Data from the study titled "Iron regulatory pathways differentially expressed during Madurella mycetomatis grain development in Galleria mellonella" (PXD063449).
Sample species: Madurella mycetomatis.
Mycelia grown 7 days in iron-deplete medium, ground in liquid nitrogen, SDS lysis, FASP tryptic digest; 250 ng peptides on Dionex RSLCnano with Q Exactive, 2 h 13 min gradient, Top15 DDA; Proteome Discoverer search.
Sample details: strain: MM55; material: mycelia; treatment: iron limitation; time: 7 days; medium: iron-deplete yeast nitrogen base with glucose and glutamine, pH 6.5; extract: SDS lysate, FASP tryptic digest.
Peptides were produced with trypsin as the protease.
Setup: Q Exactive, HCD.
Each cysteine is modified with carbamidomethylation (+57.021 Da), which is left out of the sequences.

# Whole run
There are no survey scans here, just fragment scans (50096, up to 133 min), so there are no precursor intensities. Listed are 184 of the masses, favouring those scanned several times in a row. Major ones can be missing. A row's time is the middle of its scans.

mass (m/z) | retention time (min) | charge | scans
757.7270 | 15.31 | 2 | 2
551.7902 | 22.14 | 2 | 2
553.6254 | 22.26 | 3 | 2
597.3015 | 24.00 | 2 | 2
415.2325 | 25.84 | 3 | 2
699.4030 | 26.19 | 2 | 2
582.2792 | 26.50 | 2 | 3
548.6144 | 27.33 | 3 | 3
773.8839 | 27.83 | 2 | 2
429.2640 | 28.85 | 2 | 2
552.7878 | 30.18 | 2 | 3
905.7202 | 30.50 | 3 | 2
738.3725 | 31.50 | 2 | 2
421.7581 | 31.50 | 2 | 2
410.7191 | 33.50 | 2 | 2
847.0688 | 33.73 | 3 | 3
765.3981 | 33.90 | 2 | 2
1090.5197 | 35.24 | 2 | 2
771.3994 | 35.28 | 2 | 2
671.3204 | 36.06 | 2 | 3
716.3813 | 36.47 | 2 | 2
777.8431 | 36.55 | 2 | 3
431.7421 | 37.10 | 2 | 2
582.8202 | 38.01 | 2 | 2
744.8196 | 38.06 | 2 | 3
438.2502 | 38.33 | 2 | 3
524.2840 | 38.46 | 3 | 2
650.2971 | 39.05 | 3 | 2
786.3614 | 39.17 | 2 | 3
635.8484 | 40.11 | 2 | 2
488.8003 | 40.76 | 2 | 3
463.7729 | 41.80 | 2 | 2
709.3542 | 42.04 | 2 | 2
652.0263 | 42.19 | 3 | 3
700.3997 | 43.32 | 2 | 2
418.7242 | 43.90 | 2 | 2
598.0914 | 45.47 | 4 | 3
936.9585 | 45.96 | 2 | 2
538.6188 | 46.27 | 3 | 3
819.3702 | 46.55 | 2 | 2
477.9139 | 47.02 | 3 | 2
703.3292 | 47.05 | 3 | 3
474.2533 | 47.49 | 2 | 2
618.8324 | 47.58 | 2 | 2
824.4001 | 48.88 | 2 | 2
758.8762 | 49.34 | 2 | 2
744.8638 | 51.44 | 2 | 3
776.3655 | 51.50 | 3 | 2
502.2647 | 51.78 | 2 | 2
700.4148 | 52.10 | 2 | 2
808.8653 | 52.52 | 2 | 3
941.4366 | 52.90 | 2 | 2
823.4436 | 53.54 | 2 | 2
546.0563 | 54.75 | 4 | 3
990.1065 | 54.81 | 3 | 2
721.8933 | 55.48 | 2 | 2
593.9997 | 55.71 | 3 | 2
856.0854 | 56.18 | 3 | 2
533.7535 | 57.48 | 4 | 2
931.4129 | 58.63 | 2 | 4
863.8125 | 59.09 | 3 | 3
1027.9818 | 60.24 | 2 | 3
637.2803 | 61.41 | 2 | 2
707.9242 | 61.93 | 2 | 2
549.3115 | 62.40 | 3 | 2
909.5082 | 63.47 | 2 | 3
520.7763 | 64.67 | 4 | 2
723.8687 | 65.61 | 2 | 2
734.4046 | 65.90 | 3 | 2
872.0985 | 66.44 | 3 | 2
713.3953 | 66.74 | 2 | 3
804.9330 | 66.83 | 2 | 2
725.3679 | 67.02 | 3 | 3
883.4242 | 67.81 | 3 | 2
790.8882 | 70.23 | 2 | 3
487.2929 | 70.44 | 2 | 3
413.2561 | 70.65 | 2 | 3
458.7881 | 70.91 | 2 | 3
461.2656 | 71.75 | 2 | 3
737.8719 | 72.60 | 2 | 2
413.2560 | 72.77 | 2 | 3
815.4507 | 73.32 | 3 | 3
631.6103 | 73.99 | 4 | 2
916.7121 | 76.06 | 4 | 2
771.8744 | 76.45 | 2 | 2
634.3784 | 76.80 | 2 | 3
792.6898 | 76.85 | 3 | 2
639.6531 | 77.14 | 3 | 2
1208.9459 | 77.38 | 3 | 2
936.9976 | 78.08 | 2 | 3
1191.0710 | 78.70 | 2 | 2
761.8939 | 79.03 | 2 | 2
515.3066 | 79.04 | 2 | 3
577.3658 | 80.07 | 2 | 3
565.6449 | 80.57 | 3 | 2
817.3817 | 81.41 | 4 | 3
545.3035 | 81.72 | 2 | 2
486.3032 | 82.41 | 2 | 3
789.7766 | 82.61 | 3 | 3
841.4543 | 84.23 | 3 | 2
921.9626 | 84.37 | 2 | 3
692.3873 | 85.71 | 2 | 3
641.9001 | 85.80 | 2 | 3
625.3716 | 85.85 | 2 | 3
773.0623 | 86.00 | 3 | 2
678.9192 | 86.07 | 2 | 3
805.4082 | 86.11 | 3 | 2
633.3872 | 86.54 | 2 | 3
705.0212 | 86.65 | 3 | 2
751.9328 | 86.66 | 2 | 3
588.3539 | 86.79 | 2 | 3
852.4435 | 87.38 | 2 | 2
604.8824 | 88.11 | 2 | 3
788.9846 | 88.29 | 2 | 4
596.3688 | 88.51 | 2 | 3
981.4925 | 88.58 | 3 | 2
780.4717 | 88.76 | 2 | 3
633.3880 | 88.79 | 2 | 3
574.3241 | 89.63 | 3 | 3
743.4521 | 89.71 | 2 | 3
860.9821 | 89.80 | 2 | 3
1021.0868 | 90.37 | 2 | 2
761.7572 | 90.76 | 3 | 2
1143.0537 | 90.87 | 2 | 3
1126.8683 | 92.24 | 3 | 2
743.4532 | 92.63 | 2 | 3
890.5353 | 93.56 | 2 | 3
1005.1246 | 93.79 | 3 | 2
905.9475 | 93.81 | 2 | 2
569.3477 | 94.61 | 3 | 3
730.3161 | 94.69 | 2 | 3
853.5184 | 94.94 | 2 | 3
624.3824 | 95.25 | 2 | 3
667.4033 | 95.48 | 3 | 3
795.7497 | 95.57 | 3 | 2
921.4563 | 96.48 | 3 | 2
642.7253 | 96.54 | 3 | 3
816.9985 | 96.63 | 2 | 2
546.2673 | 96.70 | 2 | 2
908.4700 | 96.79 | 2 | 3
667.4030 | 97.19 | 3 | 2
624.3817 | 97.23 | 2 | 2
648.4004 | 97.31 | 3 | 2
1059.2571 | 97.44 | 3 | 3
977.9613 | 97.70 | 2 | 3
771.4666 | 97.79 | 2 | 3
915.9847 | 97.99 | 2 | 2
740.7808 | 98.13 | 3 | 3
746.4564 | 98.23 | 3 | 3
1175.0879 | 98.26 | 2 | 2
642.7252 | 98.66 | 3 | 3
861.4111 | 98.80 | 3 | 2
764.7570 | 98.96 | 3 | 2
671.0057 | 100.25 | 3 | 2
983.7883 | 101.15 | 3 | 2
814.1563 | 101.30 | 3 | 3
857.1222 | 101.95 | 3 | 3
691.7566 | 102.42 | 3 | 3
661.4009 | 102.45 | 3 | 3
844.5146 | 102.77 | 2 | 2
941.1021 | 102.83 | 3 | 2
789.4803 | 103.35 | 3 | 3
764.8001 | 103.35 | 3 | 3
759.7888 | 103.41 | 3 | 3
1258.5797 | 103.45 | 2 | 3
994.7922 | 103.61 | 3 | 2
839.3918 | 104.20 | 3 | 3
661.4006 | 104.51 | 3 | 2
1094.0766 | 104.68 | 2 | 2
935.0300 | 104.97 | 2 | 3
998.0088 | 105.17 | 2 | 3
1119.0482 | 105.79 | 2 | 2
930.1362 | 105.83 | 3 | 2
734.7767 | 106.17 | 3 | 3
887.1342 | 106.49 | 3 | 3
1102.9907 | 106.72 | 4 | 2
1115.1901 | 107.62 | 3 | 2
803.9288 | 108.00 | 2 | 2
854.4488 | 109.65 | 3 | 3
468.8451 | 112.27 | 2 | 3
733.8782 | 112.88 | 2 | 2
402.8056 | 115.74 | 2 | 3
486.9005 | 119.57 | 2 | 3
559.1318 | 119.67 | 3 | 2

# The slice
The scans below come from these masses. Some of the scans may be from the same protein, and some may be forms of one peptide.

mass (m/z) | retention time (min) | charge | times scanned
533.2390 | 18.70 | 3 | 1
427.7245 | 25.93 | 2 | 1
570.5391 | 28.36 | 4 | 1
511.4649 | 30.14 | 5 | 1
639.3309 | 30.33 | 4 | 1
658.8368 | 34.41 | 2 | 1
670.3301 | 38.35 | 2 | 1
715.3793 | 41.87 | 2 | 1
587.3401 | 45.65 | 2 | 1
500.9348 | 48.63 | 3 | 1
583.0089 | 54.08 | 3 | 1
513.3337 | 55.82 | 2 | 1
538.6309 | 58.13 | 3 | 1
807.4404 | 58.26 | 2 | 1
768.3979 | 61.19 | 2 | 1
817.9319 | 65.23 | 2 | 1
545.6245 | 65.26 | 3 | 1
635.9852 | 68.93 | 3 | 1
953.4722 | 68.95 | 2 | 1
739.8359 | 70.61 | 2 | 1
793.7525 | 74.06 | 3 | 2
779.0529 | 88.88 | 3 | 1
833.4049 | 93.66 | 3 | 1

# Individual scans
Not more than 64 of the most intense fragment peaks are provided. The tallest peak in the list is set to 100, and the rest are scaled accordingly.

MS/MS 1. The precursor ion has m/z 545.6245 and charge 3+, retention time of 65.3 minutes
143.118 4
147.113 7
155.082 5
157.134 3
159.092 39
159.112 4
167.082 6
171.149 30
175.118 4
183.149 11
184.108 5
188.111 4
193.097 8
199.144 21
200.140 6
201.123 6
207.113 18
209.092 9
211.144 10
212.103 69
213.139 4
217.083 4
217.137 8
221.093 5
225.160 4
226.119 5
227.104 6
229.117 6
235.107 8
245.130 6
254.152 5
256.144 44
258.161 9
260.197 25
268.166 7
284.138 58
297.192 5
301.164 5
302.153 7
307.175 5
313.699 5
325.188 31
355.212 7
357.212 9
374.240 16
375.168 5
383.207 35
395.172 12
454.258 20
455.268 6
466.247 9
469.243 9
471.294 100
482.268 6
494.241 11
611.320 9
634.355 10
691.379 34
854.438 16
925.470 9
Assignments: 147.113 [y1], 260.197 [y2], 374.240 [y3], 471.294 [y4], 634.355 [y5], 691.379 [y6], 854.438 [y7], 925.470 [y8], 199.144 [b2], 611.320 [b5], 357.212 [y3-NH3], 454.258 [y4-NH3], 171.149 [a2], 184.108 [PN-CO internal], 193.097 [YG-CO internal], 201.123 [VE-CO internal], 207.113 [AY-CO internal], 209.092 [EP-H2O internal], 212.103 [PN internal], 221.093 [YG internal], 227.104 [EP internal], 229.117 [VE internal], 235.107 [AY internal], 256.144 [PW-CO internal], 284.138 [PW internal], 325.188 [PNL internal], 375.168 [YPN internal], 383.207 [PWV internal], 159.092 [imm. W]
Proposed sequence: VVEPWVAYGYPNLK, secure
Source protein: 60S ribosomal protein L7 (MMYC01_208150, A0A175VSZ5)

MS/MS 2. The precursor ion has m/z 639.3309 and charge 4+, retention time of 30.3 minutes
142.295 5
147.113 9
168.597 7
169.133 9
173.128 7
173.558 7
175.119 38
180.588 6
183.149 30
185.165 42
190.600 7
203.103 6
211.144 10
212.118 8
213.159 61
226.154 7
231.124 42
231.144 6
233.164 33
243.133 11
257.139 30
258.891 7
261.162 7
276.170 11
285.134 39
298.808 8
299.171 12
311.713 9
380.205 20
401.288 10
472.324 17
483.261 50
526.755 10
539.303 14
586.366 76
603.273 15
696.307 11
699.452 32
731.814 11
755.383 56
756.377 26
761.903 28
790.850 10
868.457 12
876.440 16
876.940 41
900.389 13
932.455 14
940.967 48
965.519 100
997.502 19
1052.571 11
Assignments: 175.119 [y1], 401.288 [y3], 472.324 [y4], 586.366 [y5], 699.452 [y6], 761.903 [y13++], 876.440 [y16++], 940.967 [y17++], 997.502 [y18++], 276.170 [b2], 932.455 [y17-NH3++], 299.171 [INA internal], 876.940 [y16++ isotope]
Proposed sequence: FKHFIEGGDTGNREEHINALIR via the M+1 peak, probable
Source protein: 60S ribosomal protein L7 (MMYC01_208150, A0A175VSZ5)

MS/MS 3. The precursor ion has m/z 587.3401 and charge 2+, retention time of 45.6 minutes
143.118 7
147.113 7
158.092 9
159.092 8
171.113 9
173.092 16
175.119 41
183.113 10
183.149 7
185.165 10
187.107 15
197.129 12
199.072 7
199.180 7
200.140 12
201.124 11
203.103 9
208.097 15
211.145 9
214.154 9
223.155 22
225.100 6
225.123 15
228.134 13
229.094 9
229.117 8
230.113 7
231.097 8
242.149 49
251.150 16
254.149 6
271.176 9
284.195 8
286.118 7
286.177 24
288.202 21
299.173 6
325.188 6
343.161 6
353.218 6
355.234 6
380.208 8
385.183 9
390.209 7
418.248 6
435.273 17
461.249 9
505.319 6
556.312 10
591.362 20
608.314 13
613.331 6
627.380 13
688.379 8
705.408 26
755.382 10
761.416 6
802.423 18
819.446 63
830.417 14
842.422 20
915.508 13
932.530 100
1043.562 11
Assignments: 175.119 [y1], 288.202 [y2], 435.273 [y3], 591.362 [y5], 705.408 [y6], 819.446 [y7], 932.530 [y8], 242.149 [b2], 355.234 [b3], 158.092 [y1-NH3], 271.176 [y2-NH3], 418.248 [y3-NH3], 688.379 [y6-NH3], 802.423 [y7-NH3], 915.508 [y8-NH3], 1043.562 [y9-NH3], 225.123 [b2-NH3], 214.154 [a2], 200.140 [IN-CO internal], 228.134 [IN internal], 229.094 [NN internal], 385.183 [NNGV internal]
Proposed sequence: LQINNGVFIR, secure
Source protein: 60S ribosomal protein L7 (MMYC01_208150, A0A175VSZ5)

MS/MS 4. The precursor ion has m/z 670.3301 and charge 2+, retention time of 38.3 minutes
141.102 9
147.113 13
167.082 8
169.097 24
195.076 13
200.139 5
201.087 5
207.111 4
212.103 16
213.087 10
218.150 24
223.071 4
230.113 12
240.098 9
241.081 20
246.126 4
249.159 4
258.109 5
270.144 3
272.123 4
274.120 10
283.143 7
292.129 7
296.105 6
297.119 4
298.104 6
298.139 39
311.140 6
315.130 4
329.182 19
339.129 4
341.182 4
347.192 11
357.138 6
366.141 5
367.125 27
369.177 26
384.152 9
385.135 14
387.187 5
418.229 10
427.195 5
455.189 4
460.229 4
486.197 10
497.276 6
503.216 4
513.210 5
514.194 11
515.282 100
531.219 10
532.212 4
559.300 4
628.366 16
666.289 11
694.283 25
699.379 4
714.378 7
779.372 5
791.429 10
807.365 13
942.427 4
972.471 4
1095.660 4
Assignments: 147.113 [y1], 218.150 [y2], 347.192 [y3], 418.229 [y4], 515.282 [y5], 628.366 [y6], 791.429 [y7], 258.109 [b2], 315.130 [b3], 200.139 [y2-H2O], 329.182 [y3-H2O], 497.276 [y5-H2O], 240.098 [b2-H2O], 241.081 [b2-NH3], 297.119 [b3-H2O], 298.104 [b3-NH3], 384.152 [b4-H2O], 385.135 [b4-NH3], 531.219 [b5-H2O], 694.283 [b6-H2O], 807.365 [b7-H2O], 230.113 [a2], 141.102 [PA-CO internal], 169.097 [PA internal], 201.087 [AE internal], 272.123 [AEA internal], 274.120 [GSF-H2O internal], 283.143 [FY-CO internal], 292.129 [GSF internal], 298.139 [PAE internal], 311.140 [FY internal], 369.177 [PAEA internal], 455.189 [GSFY internal]
Proposed sequence: QEGSFYIPAEAK, secure
Source protein: 60S ribosomal protein L7 (MMYC01_208150, A0A175VSZ5)

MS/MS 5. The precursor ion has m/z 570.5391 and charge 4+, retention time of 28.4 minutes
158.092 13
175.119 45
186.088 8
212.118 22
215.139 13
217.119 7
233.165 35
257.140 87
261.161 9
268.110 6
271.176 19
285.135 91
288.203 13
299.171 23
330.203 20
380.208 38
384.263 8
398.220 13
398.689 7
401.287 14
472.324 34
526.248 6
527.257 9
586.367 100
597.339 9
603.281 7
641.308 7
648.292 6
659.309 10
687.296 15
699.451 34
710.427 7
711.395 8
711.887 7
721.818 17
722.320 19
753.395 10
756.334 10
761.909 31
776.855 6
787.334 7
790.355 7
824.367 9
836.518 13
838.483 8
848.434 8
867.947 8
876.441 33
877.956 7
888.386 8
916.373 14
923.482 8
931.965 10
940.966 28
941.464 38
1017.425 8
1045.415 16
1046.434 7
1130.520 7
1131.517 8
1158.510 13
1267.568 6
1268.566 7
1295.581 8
Assignments: 175.119 [y1], 288.203 [y2], 401.287 [y3], 472.324 [y4], 586.367 [y5], 699.451 [y6], 836.518 [y7], 761.909 [y13++], 876.441 [y16++], 940.966 [y17++], 285.135 [b2], 398.220 [b3], 527.257 [b4], 641.308 [b6], 756.334 [b7], 721.818 [b13++], 790.355 [b14++], 158.092 [y1-NH3], 271.176 [y2-NH3], 384.263 [y3-NH3], 753.395 [y13-NH3++], 931.965 [y17-H2O++], 380.208 [b3-H2O], 1295.581 [b12-H2O], 648.292 [b12-H2O++], 257.140 [a2], 186.088 [NA internal], 233.165 [FI-CO internal], 261.161 [FI internal], 299.171 [INA internal], 722.320 [b13++ isotope], 941.464 [y17++ isotope]
Proposed sequence: HFIEGGDTGNREEHINALIR via the M+1 peak, secure
Source protein: 60S ribosomal protein L7 (MMYC01_208150, A0A175VSZ5)

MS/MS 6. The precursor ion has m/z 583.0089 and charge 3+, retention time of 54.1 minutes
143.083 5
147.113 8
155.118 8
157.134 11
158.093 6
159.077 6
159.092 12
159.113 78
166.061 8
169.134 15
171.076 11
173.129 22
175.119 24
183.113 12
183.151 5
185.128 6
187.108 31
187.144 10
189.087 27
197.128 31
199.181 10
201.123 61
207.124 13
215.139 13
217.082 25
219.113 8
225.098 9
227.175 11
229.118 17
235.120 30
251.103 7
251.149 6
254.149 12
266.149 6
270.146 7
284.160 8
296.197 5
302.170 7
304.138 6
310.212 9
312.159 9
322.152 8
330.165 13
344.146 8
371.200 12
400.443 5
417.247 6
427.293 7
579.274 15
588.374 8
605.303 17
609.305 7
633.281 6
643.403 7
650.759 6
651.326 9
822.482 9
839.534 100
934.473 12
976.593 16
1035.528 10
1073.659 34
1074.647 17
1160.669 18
Assignments: nothing assigned
Proposed sequence: none found

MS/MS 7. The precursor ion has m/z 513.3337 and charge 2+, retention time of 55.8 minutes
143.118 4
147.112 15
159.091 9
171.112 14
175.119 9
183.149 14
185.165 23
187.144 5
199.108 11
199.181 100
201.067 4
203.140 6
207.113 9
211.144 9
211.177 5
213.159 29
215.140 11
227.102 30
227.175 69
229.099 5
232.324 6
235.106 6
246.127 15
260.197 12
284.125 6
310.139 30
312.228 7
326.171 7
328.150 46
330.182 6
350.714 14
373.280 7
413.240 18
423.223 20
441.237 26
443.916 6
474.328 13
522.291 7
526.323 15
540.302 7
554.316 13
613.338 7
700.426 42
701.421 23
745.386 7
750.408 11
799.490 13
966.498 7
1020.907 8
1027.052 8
Assignments: 147.112 [y1], 260.197 [y2], 373.280 [y3], 474.328 [y4], 700.426 [y6], 350.714 [y6++], 799.490 [y7], 227.175 [b2], 199.181 [a2], 310.139 [PET-H2O internal], 326.171 [VPE internal], 328.150 [PET internal], 441.237 [PETL internal], 554.316 [PETLL internal]
Proposed sequence: ILVPETLLK, secure
Source protein: 60S ribosomal protein L7 (MMYC01_208150, A0A175VSZ5)

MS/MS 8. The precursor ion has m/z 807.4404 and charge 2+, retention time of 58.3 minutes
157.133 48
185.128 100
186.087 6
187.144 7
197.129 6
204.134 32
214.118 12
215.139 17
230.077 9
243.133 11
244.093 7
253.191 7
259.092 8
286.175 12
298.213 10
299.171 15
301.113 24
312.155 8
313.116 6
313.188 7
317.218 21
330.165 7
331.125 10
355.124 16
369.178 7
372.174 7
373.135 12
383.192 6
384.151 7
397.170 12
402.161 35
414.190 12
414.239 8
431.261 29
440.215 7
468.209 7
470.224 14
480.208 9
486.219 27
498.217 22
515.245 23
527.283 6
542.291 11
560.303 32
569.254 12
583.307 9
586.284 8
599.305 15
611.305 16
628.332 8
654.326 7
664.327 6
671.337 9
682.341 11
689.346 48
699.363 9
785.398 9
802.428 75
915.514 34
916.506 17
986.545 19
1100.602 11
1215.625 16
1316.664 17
Assignments: 204.134 [y2], 317.218 [y3], 431.261 [y4], 560.303 [y5], 689.346 [y6], 802.428 [y7], 915.514 [y8], 986.545 [y9], 1100.602 [y10], 1215.625 [y11], 1316.664 [y12], 185.128 [b2], 298.213 [b3], 628.332 [b6], 699.363 [b7], 414.239 [y4-NH3], 542.291 [y5-H2O], 671.337 [y6-H2O], 785.398 [y7-NH3], 599.305 [y11-H2O++], 611.305 [b6-NH3], 682.341 [b7-NH3], 157.133 [a2], 186.087 [NA internal], 187.144 [LT-CO internal], 197.129 [LT-H2O internal], 215.139 [LT internal], 230.077 [DN internal], 243.133 [IE internal], 244.093 [EN internal], 259.092 [EE internal], 286.175 [ALT internal], 299.171 [NAI internal], 301.113 [DNA internal], 312.155 [LTD-H2O internal], 313.116 [TDN-H2O internal], 330.165 [LTD internal], 331.125 [TDN internal], 355.124 [EEN-H2O internal], 372.174 [IEE internal], 373.135 [EEN internal], 402.161 [TDNA internal], 486.219 [IEEN internal]
Proposed sequence: IALTDNAIIEENLGK, secure
Source protein: 60S ribosomal protein L7 (MMYC01_208150, A0A175VSZ5)

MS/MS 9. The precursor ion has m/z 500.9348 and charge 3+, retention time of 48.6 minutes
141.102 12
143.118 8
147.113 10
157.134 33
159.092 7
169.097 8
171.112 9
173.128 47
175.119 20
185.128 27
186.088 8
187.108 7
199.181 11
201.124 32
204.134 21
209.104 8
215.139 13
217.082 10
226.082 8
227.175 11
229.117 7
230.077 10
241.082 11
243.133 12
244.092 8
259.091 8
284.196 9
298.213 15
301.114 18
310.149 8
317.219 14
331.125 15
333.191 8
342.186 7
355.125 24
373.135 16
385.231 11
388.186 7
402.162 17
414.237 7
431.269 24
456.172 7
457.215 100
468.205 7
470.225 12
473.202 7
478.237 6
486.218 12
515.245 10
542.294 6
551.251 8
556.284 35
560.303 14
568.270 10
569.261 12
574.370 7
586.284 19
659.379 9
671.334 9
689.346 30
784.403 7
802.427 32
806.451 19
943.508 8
Against scan 8, the neutral mass is about 113.08 Da lighter. The peaks in common include that scan's y2, y3, y5, y6 and y7. Moved by the same mass: that scan's b3 to 185.128 (b2 here), b6 to 515.245 (b5 here), b7 to 586.284 (b6 here).
Assignments: 147.113 [y1], 204.134 [y2], 317.219 [y3], 560.303 [y5], 689.346 [y6], 802.427 [y7], 185.128 [b2], 515.245 [b5], 586.284 [b6], 187.108 [y2-NH3], 414.237 [y4-NH3], 542.294 [y5-H2O], 671.334 [y6-H2O], 568.270 [b6-H2O], 569.261 [b6-NH3], 157.134 [a2], 298.213 [AII internal], 301.114 [DNA internal], 331.125 [TDN internal], 355.125 [EEN-H2O internal], 373.135 [EEN internal], 402.162 [TDNA internal], 486.218 [IEEN internal]
Proposed sequence: ALTDNAIIEENLGK, secure
Source protein: 60S ribosomal protein L7 (MMYC01_208150, A0A175VSZ5)

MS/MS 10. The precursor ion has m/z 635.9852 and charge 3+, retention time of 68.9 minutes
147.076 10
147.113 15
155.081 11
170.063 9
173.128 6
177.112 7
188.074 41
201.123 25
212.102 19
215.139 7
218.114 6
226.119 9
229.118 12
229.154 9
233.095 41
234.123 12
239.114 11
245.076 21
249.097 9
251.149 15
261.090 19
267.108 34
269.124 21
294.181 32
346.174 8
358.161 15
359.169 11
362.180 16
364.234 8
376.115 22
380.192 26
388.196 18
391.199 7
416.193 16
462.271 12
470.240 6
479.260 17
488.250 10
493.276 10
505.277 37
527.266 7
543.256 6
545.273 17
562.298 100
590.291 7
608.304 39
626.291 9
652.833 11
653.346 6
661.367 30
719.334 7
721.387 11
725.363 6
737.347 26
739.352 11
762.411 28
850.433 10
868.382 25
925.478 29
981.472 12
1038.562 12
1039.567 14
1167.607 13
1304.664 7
Assignments: 147.113 [y1], 294.181 [y2], 505.277 [y4], 562.298 [y5], 661.367 [y6], 762.411 [y7], 925.478 [y8], 1038.562 [y9], 1167.607 [y10], 1304.664 [y11], 652.833 [y11++], 261.090 [b2], 376.115 [b3], 868.382 [b7], 981.472 [b8], 391.199 [y3-NH3], 488.250 [y4-NH3], 545.273 [y5-NH3], 233.095 [a2], 155.081 [GP internal], 173.128 [TV-CO internal], 201.123 [TV internal], 212.102 [PN internal], 229.118 [DL internal], 239.114 [HE-CO internal], 245.076 [ED internal], 249.097 [HE-H2O internal], 251.149 [IH internal], 267.108 [HE internal], 269.124 [GPN internal], 358.161 [EDL internal], 359.169 [PNF internal], 362.180 [IHE-H2O internal], 364.234 [LIH internal], 380.192 [IHE internal], 416.193 [GPNF internal], 479.260 [DLIH internal], 493.276 [LIHE internal], 543.256 [HEIY internal], 1039.567 [y9 isotope]
Proposed sequence: MEDLIHEIYTVGPNFK, secure
Source protein: 60S ribosomal protein L7 (MMYC01_208150, A0A175VSZ5)

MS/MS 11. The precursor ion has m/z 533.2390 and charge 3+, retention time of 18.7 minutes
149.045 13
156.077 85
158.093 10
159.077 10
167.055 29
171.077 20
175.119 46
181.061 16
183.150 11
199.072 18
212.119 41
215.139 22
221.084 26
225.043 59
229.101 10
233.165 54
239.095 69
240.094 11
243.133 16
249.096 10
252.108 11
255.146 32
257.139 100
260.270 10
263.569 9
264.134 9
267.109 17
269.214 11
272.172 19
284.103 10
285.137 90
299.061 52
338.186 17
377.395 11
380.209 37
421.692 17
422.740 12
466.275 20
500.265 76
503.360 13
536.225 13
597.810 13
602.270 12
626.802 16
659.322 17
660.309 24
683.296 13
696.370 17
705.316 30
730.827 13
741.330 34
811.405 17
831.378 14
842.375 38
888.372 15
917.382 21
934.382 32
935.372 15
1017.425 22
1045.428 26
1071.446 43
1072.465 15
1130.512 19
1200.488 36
Assignments: 156.077 [y1], 741.330 [y6], 842.375 [y7], 421.692 [y7++], 1071.446 [y10], 536.225 [y10++], 1200.488 [y11], 730.827 [y13++], 285.137 [b2], 264.134 [b4++], 267.109 [y2-H2O], 380.209 [b3-H2O], 257.139 [a2]
Proposed sequence: HFIEGGDTGNREEH, secure
Source protein: 60S ribosomal protein L7 (MMYC01_208150, A0A175VSZ5)

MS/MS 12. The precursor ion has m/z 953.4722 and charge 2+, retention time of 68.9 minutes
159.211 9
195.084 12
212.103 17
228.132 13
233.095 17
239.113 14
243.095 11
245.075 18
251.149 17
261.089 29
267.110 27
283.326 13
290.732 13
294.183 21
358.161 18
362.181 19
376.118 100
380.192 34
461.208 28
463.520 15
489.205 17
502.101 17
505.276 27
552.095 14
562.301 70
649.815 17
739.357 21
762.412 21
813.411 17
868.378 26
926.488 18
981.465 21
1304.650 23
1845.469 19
The same neutral mass as scan 10, in a different charge state and at about the same time. Shared peaks include that scan's b3, b7, b8, y2, y4, y5, y7 and y11.
Assignments: 294.183 [y2], 505.276 [y4], 562.301 [y5], 762.412 [y7], 1304.650 [y11], 261.089 [b2], 376.118 [b3], 489.205 [b4], 739.357 [b6], 868.378 [b7], 981.465 [b8], 233.095 [a2], 461.208 [a4], 212.103 [PN internal], 239.113 [HE-CO internal], 245.075 [ED internal], 251.149 [IH internal], 267.110 [HE internal], 358.161 [EDL internal], 362.181 [IHE-H2O internal], 380.192 [IHE internal]
Proposed sequence: MEDLIHEIYTVGPNFK, secure
Source protein: 60S ribosomal protein L7 (MMYC01_208150, A0A175VSZ5)

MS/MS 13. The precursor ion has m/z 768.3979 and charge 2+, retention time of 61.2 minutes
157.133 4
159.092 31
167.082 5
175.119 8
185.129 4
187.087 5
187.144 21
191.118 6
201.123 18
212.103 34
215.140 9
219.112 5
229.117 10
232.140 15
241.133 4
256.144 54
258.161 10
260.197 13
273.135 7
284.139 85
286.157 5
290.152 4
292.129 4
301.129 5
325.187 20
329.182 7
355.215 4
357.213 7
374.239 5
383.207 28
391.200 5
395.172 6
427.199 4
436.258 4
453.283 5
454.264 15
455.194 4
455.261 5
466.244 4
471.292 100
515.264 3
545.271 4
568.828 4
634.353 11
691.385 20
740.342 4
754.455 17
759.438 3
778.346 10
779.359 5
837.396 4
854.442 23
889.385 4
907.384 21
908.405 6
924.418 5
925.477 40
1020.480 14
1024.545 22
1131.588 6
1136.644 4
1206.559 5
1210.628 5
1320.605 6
Relative to scan 1, the neutral mass is about 99.07 Da lighter. The peaks in common include that scan's y2, y3, y4, y5, y6, y7 and y8.
Assignments: 260.197 [y2], 374.239 [y3], 471.292 [y4], 634.353 [y5], 691.385 [y6], 854.442 [y7], 925.477 [y8], 1024.545 [y9], 1210.628 [y10], 229.117 [b2], 357.213 [y3-NH3], 453.283 [y4-H2O], 454.264 [y4-NH3], 201.123 [a2], 292.129 [AYG internal], 325.187 [PNL internal], 383.207 [PWV internal], 391.200 [VAYG internal], 455.194 [AYGY internal], 159.092 [imm. W]
Proposed sequence: VEPWVAYGYPNLK, secure
Source protein: 60S ribosomal protein L7 (MMYC01_208150, A0A175VSZ5)

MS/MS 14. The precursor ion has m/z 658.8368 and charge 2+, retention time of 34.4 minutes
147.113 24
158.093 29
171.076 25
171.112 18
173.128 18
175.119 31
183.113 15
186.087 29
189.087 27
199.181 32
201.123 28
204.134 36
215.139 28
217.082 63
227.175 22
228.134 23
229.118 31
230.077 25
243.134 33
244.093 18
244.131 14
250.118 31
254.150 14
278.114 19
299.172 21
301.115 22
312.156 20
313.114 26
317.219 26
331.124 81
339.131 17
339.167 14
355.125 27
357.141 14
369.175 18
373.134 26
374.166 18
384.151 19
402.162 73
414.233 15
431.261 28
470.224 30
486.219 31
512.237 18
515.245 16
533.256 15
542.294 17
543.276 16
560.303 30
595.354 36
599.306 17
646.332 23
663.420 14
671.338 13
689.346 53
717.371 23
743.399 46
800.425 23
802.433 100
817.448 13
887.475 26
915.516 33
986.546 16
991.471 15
Relative to scan 9, the neutral mass is about 184.12 Da lighter. The peaks in common include scan 9's y1, y2, y3, y5, y6 and y7. Moved by the same mass: that scan's b5 to 331.124 (b3 here), b6 to 402.162 (b4 here).
Assignments: 147.113 [y1], 204.134 [y2], 317.219 [y3], 431.261 [y4], 560.303 [y5], 689.346 [y6], 802.433 [y7], 915.516 [y8], 986.546 [y9], 217.082 [b2], 331.124 [b3], 402.162 [b4], 515.245 [b5], 414.233 [y4-NH3], 542.294 [y5-H2O], 543.276 [y5-NH3], 671.338 [y6-H2O], 599.306 [y11-H2O++], 313.114 [b3-H2O], 384.151 [b4-H2O], 189.087 [a2], 374.166 [a4], 158.093 [NA-CO internal], 171.112 [LG internal], 186.087 [NA internal], 199.181 [II-CO internal], 215.139 [IE-CO internal], 227.175 [II internal], 228.134 [NL internal], 230.077 [DN internal], 243.134 [IE internal], 244.093 [EN internal], 299.172 [NAI internal], 301.115 [DNA internal], 355.125 [EEN-H2O internal], 373.134 [EEN internal], 486.219 [IEEN internal]
Proposed sequence: TDNAIIEENLGK, secure
Source protein: 60S ribosomal protein L7 (MMYC01_208150, A0A175VSZ5)

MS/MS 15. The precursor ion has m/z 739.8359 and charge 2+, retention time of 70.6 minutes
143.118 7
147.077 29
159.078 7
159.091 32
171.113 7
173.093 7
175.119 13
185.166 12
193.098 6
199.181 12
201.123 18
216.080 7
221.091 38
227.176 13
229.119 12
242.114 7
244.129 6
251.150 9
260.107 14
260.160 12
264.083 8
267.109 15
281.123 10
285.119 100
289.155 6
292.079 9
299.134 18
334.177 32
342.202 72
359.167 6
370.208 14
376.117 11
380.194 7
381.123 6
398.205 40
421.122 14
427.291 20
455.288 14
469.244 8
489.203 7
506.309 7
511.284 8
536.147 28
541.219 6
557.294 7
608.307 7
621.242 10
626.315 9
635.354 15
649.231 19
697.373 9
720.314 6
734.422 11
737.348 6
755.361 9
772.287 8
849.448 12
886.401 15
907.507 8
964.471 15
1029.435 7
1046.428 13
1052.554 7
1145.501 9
Assignments: 285.119 [y2], 398.205 [y3], 511.284 [y4], 626.315 [y5], 755.361 [y6], 886.401 [y7], 1046.428 [y8], 1145.501 [y9], 221.091 [b2], 334.177 [b3], 267.109 [y2-H2O], 380.194 [y3-H2O], 608.307 [y5-H2O], 737.348 [y6-H2O], 193.098 [a2], 342.202 [DLI internal], 376.117 [MED internal], 421.122 [CME internal], 489.203 [MEDL internal], 536.147 [CMED internal]
Proposed sequence: YGIVCMEDLIHE, secure
Source protein: 60S ribosomal protein L7 (MMYC01_208150, A0A175VSZ5)

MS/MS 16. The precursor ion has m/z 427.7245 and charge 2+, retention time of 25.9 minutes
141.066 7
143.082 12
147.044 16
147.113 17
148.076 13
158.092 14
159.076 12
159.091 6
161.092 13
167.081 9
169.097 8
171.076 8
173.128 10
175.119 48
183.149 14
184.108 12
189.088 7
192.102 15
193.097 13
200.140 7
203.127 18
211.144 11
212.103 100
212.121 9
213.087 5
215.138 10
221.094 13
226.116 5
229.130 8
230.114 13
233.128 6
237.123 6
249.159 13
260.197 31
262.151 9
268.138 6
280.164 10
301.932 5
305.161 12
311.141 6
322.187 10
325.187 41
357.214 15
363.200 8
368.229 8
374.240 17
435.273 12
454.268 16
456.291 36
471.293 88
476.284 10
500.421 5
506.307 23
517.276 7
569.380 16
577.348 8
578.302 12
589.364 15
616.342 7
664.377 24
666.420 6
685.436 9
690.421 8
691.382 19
Against scan 13, this peptide measures about 681.35 Da lighter. Shared peaks include that scan's y2, y3, y4 and y6.
Assignments: 147.113 [y1], 260.197 [y2], 374.240 [y3], 471.293 [y4], 691.382 [y6], 221.094 [b2], 357.214 [y3-NH3], 454.268 [y4-NH3], 193.097 [a2], 325.187 [PNL internal]
Proposed sequence: YGYPNLK, secure
Source protein: 60S ribosomal protein L7 (MMYC01_208150, A0A175VSZ5)

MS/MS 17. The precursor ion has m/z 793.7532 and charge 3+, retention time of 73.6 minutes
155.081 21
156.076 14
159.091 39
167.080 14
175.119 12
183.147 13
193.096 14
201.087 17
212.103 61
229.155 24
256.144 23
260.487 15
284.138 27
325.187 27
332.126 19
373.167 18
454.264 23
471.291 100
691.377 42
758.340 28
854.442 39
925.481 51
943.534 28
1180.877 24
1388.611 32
Relative to scan 1, the neutral mass is about 744.39 Da heavier. Shared peaks include that scan's y4, y6, y7 and y8. Moved by the same mass: that scan's b2 to 943.534 (b9 here).
Assignments: 471.291 [y4], 691.377 [y6], 854.442 [y7], 925.481 [y8], 373.167 [b4], 943.534 [b9], 454.264 [y4-NH3], 155.081 [b2-H2O], 201.087 [AE internal], 212.103 [PN internal], 256.144 [PW-CO internal], 284.138 [PW internal], 325.187 [PNL internal], 332.126 [AEM internal], 159.091 [imm. W]
Proposed sequence: ATAEMIKVVEPWVAYGYPNLK, probable
Source protein: 60S ribosomal protein L7 (MMYC01_208150, A0A175VSZ5)

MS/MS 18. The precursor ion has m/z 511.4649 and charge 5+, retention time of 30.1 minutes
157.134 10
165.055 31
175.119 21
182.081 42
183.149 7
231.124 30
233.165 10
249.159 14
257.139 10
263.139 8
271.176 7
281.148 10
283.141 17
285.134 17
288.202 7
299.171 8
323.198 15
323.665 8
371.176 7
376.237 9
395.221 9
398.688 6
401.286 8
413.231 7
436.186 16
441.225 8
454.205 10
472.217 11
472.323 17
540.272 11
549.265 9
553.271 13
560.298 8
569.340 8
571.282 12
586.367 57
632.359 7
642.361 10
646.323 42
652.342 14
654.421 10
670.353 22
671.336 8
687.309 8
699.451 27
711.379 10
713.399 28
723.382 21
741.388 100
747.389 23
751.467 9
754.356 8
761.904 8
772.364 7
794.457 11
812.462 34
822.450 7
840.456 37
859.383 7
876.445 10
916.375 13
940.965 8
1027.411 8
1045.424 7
Assignments: 175.119 [y1], 288.202 [y2], 401.286 [y3], 472.323 [y4], 586.367 [y5], 699.451 [y6], 711.379 [y12++], 761.904 [y13++], 876.445 [y16++], 940.965 [y17++], 413.231 [b3], 560.298 [b4], 271.176 [y2-NH3], 569.340 [y5-NH3], 395.221 [b3-H2O], 299.171 [INA internal]
Proposed sequence: FKHFIEGGDTGNREEHINALIR, secure
Source protein: 60S ribosomal protein L7 (MMYC01_208150, A0A175VSZ5)

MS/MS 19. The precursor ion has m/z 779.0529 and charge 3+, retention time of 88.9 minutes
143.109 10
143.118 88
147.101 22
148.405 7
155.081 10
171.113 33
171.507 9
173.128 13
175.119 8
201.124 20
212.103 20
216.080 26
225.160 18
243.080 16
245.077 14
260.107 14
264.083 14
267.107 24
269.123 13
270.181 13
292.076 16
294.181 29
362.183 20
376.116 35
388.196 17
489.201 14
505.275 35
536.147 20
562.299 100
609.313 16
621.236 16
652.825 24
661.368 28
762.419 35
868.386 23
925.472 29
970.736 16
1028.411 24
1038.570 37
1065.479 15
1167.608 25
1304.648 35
Relative to scan 10, this peptide measures about 429.20 Da heavier. Recurring here: scan 10's y5, y6, y7, y8, y9, y10, y11 and y11++.
Assignments: 294.181 [y2], 505.275 [y4], 562.299 [y5], 661.368 [y6], 762.419 [y7], 925.472 [y8], 1038.570 [y9], 1167.608 [y10], 1304.648 [y11], 652.825 [y11++], 171.113 [b2], 270.181 [b3], 143.118 [a2], 155.081 [GP internal], 173.128 [TV-CO internal], 201.124 [TV internal], 212.103 [PN internal], 245.077 [ED internal], 260.107 [VC internal], 264.083 [CM-CO internal], 267.107 [HE internal], 269.123 [GPN internal], 292.076 [CM internal], 376.116 [MED internal], 489.201 [MEDL internal], 536.147 [CMED internal]
Proposed sequence: GIVCMEDLIHEIYTVGPNFK, secure
Source protein: 60S ribosomal protein L7 (MMYC01_208150, A0A175VSZ5)

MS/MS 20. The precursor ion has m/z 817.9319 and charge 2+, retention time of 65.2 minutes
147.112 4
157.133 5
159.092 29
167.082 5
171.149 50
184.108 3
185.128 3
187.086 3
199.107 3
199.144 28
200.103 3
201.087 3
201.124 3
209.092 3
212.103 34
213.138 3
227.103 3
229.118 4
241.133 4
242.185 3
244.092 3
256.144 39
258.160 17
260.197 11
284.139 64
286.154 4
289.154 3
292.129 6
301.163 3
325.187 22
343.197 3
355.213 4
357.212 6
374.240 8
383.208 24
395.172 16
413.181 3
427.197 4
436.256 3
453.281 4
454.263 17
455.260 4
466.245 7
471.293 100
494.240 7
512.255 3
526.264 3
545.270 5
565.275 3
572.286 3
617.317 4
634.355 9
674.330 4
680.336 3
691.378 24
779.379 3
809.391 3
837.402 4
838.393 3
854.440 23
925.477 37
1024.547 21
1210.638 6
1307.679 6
Same neutral mass as scan 1, in a different charge state and at about the same time. Recurring here: scan 1's y1, y2, y3, y4, y5, y6, y7 and y8.
Assignments: 147.112 [y1], 260.197 [y2], 374.240 [y3], 471.293 [y4], 634.355 [y5], 691.378 [y6], 854.440 [y7], 925.477 [y8], 1024.547 [y9], 1307.679 [y11], 199.144 [b2], 242.185 [y2-H2O], 357.212 [y3-NH3], 453.281 [y4-H2O], 454.263 [y4-NH3], 171.149 [a2], 184.108 [PN-CO internal], 199.107 [EP-CO internal], 201.124 [VE-CO internal], 209.092 [EP-H2O internal], 212.103 [PN internal], 227.103 [EP internal], 229.118 [VE internal], 256.144 [PW-CO internal], 258.160 [WV-CO internal], 284.139 [PW internal], 286.154 [WV internal], 292.129 [AYG internal], 325.187 [PNL internal], 383.208 [PWV internal], 395.172 [EPW-H2O internal], 413.181 [EPW internal], 674.330 [PWVAYG internal], 159.092 [imm. W]
Proposed sequence: VVEPWVAYGYPNLK, secure
Source protein: 60S ribosomal protein L7 (MMYC01_208150, A0A175VSZ5)

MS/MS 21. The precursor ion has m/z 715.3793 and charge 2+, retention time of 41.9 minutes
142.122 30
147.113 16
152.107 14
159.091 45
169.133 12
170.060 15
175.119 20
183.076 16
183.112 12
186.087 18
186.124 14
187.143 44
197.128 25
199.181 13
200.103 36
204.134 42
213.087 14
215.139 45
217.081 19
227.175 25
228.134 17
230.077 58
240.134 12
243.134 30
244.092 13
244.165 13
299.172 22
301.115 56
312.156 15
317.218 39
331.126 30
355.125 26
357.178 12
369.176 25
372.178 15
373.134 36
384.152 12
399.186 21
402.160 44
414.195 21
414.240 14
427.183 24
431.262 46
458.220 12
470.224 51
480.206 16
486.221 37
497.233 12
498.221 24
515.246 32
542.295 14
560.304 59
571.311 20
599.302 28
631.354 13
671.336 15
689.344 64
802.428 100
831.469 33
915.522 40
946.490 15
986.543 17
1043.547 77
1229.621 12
Against scan 9, this peptide measures about 71.04 Da lighter. The peaks in common include that scan's y1, y2, y3, y5, y6 and y7. Shifted by that mass: scan 9's b6 to 515.246 (b5 here).
Assignments: 147.113 [y1], 204.134 [y2], 317.218 [y3], 431.262 [y4], 560.304 [y5], 689.344 [y6], 802.428 [y7], 915.522 [y8], 986.543 [y9], 215.139 [b2], 515.246 [b5], 186.124 [y2-H2O], 542.295 [y5-H2O], 671.336 [y6-H2O], 599.302 [y11-H2O++], 197.128 [b2-H2O], 312.156 [b3-H2O], 427.183 [b4-NH3], 497.233 [b5-H2O], 498.221 [b5-NH3], 187.143 [a2], 186.087 [NA internal], 199.181 [II-CO internal], 217.081 [TD internal], 227.175 [II internal], 228.134 [NL internal], 230.077 [DN internal], 243.134 [IE internal], 244.092 [EN internal], 299.172 [NAI internal], 301.115 [DNA internal], 331.126 [TDN internal], 355.125 [EEN-H2O internal], 357.178 [ENL internal], 372.178 [IEE internal], 373.134 [EEN internal], 402.160 [TDNA internal], 414.195 [DNAI internal], 486.221 [IEEN internal]
Proposed sequence: LTDNAIIEENLGK, secure
Source protein: 60S ribosomal protein L7 (MMYC01_208150, A0A175VSZ5)

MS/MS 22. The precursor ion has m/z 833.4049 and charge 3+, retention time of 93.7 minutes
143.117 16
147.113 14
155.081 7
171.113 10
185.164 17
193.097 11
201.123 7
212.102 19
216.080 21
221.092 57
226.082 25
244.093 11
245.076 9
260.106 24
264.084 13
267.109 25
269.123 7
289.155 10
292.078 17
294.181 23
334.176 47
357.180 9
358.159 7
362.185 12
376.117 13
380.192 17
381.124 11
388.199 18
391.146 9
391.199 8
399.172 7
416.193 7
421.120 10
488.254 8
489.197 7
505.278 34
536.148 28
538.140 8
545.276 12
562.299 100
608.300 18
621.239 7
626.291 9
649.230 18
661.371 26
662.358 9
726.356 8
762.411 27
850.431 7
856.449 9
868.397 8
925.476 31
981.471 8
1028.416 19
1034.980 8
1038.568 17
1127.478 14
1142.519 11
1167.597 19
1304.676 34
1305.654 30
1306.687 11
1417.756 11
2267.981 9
Relative to scan 19, this peptide measures about 163.06 Da heavier. The peaks in common include that scan's y4, y5, y6, y7, y8, y9, y10 and y11. Shifted by that mass: that scan's b2 to 334.176 (b3 here).
Assignments: 147.113 [y1], 294.181 [y2], 505.278 [y4], 562.299 [y5], 661.371 [y6], 762.411 [y7], 925.476 [y8], 1038.568 [y9], 1167.597 [y10], 1304.676 [y11], 1417.756 [y12], 221.092 [b2], 334.176 [b3], 391.199 [y3-NH3], 488.254 [y4-NH3], 545.276 [y5-NH3], 193.097 [a2], 143.117 [GI-CO internal], 155.081 [GP internal], 171.113 [GI internal], 201.123 [TV internal], 212.102 [PN internal], 245.076 [ED internal], 260.106 [VC internal], 264.084 [CM-CO internal], 267.109 [HE internal], 269.123 [GPN internal], 292.078 [CM internal], 358.159 [EDL internal], 362.185 [IHE-H2O internal], 376.117 [MED internal], 380.192 [IHE internal], 391.146 [VCM internal], 416.193 [GPNF internal], 421.120 [CME internal], 536.148 [CMED internal]
Proposed sequence: YGIVCMEDLIHEIYTVGPNFK, secure
Source protein: 60S ribosomal protein L7 (MMYC01_208150, A0A175VSZ5)

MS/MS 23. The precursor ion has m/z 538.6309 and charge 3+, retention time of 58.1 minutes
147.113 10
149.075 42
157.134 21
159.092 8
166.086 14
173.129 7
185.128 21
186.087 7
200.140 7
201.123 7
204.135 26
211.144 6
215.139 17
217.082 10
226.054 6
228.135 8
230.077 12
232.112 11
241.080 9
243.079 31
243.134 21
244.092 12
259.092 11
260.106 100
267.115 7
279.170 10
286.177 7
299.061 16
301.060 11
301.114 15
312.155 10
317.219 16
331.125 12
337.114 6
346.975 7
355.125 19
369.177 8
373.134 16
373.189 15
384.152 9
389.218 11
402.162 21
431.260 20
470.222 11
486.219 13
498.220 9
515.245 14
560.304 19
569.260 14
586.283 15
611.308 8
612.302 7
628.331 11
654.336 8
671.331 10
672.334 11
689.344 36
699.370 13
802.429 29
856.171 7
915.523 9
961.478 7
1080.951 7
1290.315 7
The same neutral mass as scan 8, at another charge and at about the same time. Recurring here: scan 8's b7, y2, y3, y4, y5, y6, y7 and y8.
Assignments: 147.113 [y1], 204.135 [y2], 317.219 [y3], 431.260 [y4], 560.304 [y5], 689.344 [y6], 802.429 [y7], 915.523 [y8], 185.128 [b2], 628.331 [b6], 699.370 [b7], 671.331 [y6-H2O], 611.308 [b6-NH3], 157.134 [a2], 286.177 [ALT internal], 301.114 [DNA internal], 331.125 [TDN internal], 355.125 [EEN-H2O internal], 373.134 [EEN internal], 402.162 [TDNA internal], 486.219 [IEEN internal]
Proposed sequence: IALTDNAIIEENLGK, secure
Source protein: 60S ribosomal protein L7 (MMYC01_208150, A0A175VSZ5)

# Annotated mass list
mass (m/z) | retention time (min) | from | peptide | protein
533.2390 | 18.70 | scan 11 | HFIEGGDTGNREEH | 60S ribosomal protein L7 (A0A175VSZ5)
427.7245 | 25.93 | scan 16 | YGYPNLK | 60S ribosomal protein L7 (A0A175VSZ5)
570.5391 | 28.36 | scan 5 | HFIEGGDTGNREEHINALIR via the M+1 peak | 60S ribosomal protein L7 (A0A175VSZ5)
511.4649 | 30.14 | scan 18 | FKHFIEGGDTGNREEHINALIR | 60S ribosomal protein L7 (A0A175VSZ5)
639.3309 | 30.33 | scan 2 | FKHFIEGGDTGNREEHINALIR via the M+1 peak | 60S ribosomal protein L7 (A0A175VSZ5)
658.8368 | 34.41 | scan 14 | TDNAIIEENLGK | 60S ribosomal protein L7 (A0A175VSZ5)
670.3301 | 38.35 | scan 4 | QEGSFYIPAEAK | 60S ribosomal protein L7 (A0A175VSZ5)
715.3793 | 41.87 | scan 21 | LTDNAIIEENLGK | 60S ribosomal protein L7 (A0A175VSZ5)
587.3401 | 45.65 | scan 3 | LQINNGVFIR | 60S ribosomal protein L7 (A0A175VSZ5)
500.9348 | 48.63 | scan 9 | ALTDNAIIEENLGK | 60S ribosomal protein L7 (A0A175VSZ5)
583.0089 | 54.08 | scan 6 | no label | -
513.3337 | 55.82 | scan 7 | ILVPETLLK | 60S ribosomal protein L7 (A0A175VSZ5)
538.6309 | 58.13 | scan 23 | IALTDNAIIEENLGK | 60S ribosomal protein L7 (A0A175VSZ5)
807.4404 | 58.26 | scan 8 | IALTDNAIIEENLGK | 60S ribosomal protein L7 (A0A175VSZ5)
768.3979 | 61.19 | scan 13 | VEPWVAYGYPNLK | 60S ribosomal protein L7 (A0A175VSZ5)
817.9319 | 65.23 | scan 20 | VVEPWVAYGYPNLK | 60S ribosomal protein L7 (A0A175VSZ5)
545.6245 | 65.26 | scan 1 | VVEPWVAYGYPNLK | 60S ribosomal protein L7 (A0A175VSZ5)
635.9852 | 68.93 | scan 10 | MEDLIHEIYTVGPNFK | 60S ribosomal protein L7 (A0A175VSZ5)
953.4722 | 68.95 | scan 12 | MEDLIHEIYTVGPNFK | 60S ribosomal protein L7 (A0A175VSZ5)
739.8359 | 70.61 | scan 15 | YGIVCMEDLIHE | 60S ribosomal protein L7 (A0A175VSZ5)
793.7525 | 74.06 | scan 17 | ATAEMIKVVEPWVAYGYPNLK | 60S ribosomal protein L7 (A0A175VSZ5)
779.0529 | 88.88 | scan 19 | GIVCMEDLIHEIYTVGPNFK | 60S ribosomal protein L7 (A0A175VSZ5)
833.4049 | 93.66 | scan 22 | YGIVCMEDLIHEIYTVGPNFK | 60S ribosomal protein L7 (A0A175VSZ5)

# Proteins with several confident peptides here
- Scans 1, 2, 3, 4, 5, 7, 8, 9, 10, 11, 12, 13, 14, 15, 16, 17, 18, 19, 20, 21, 22 and 23: 18 peptides of 60S ribosomal protein L7 (MMYC01_208150, A0A175VSZ5). These scans cover residues 19-27, 84-95, 122-131, 135-155, 174-209 and 232-253 of its 256 residues.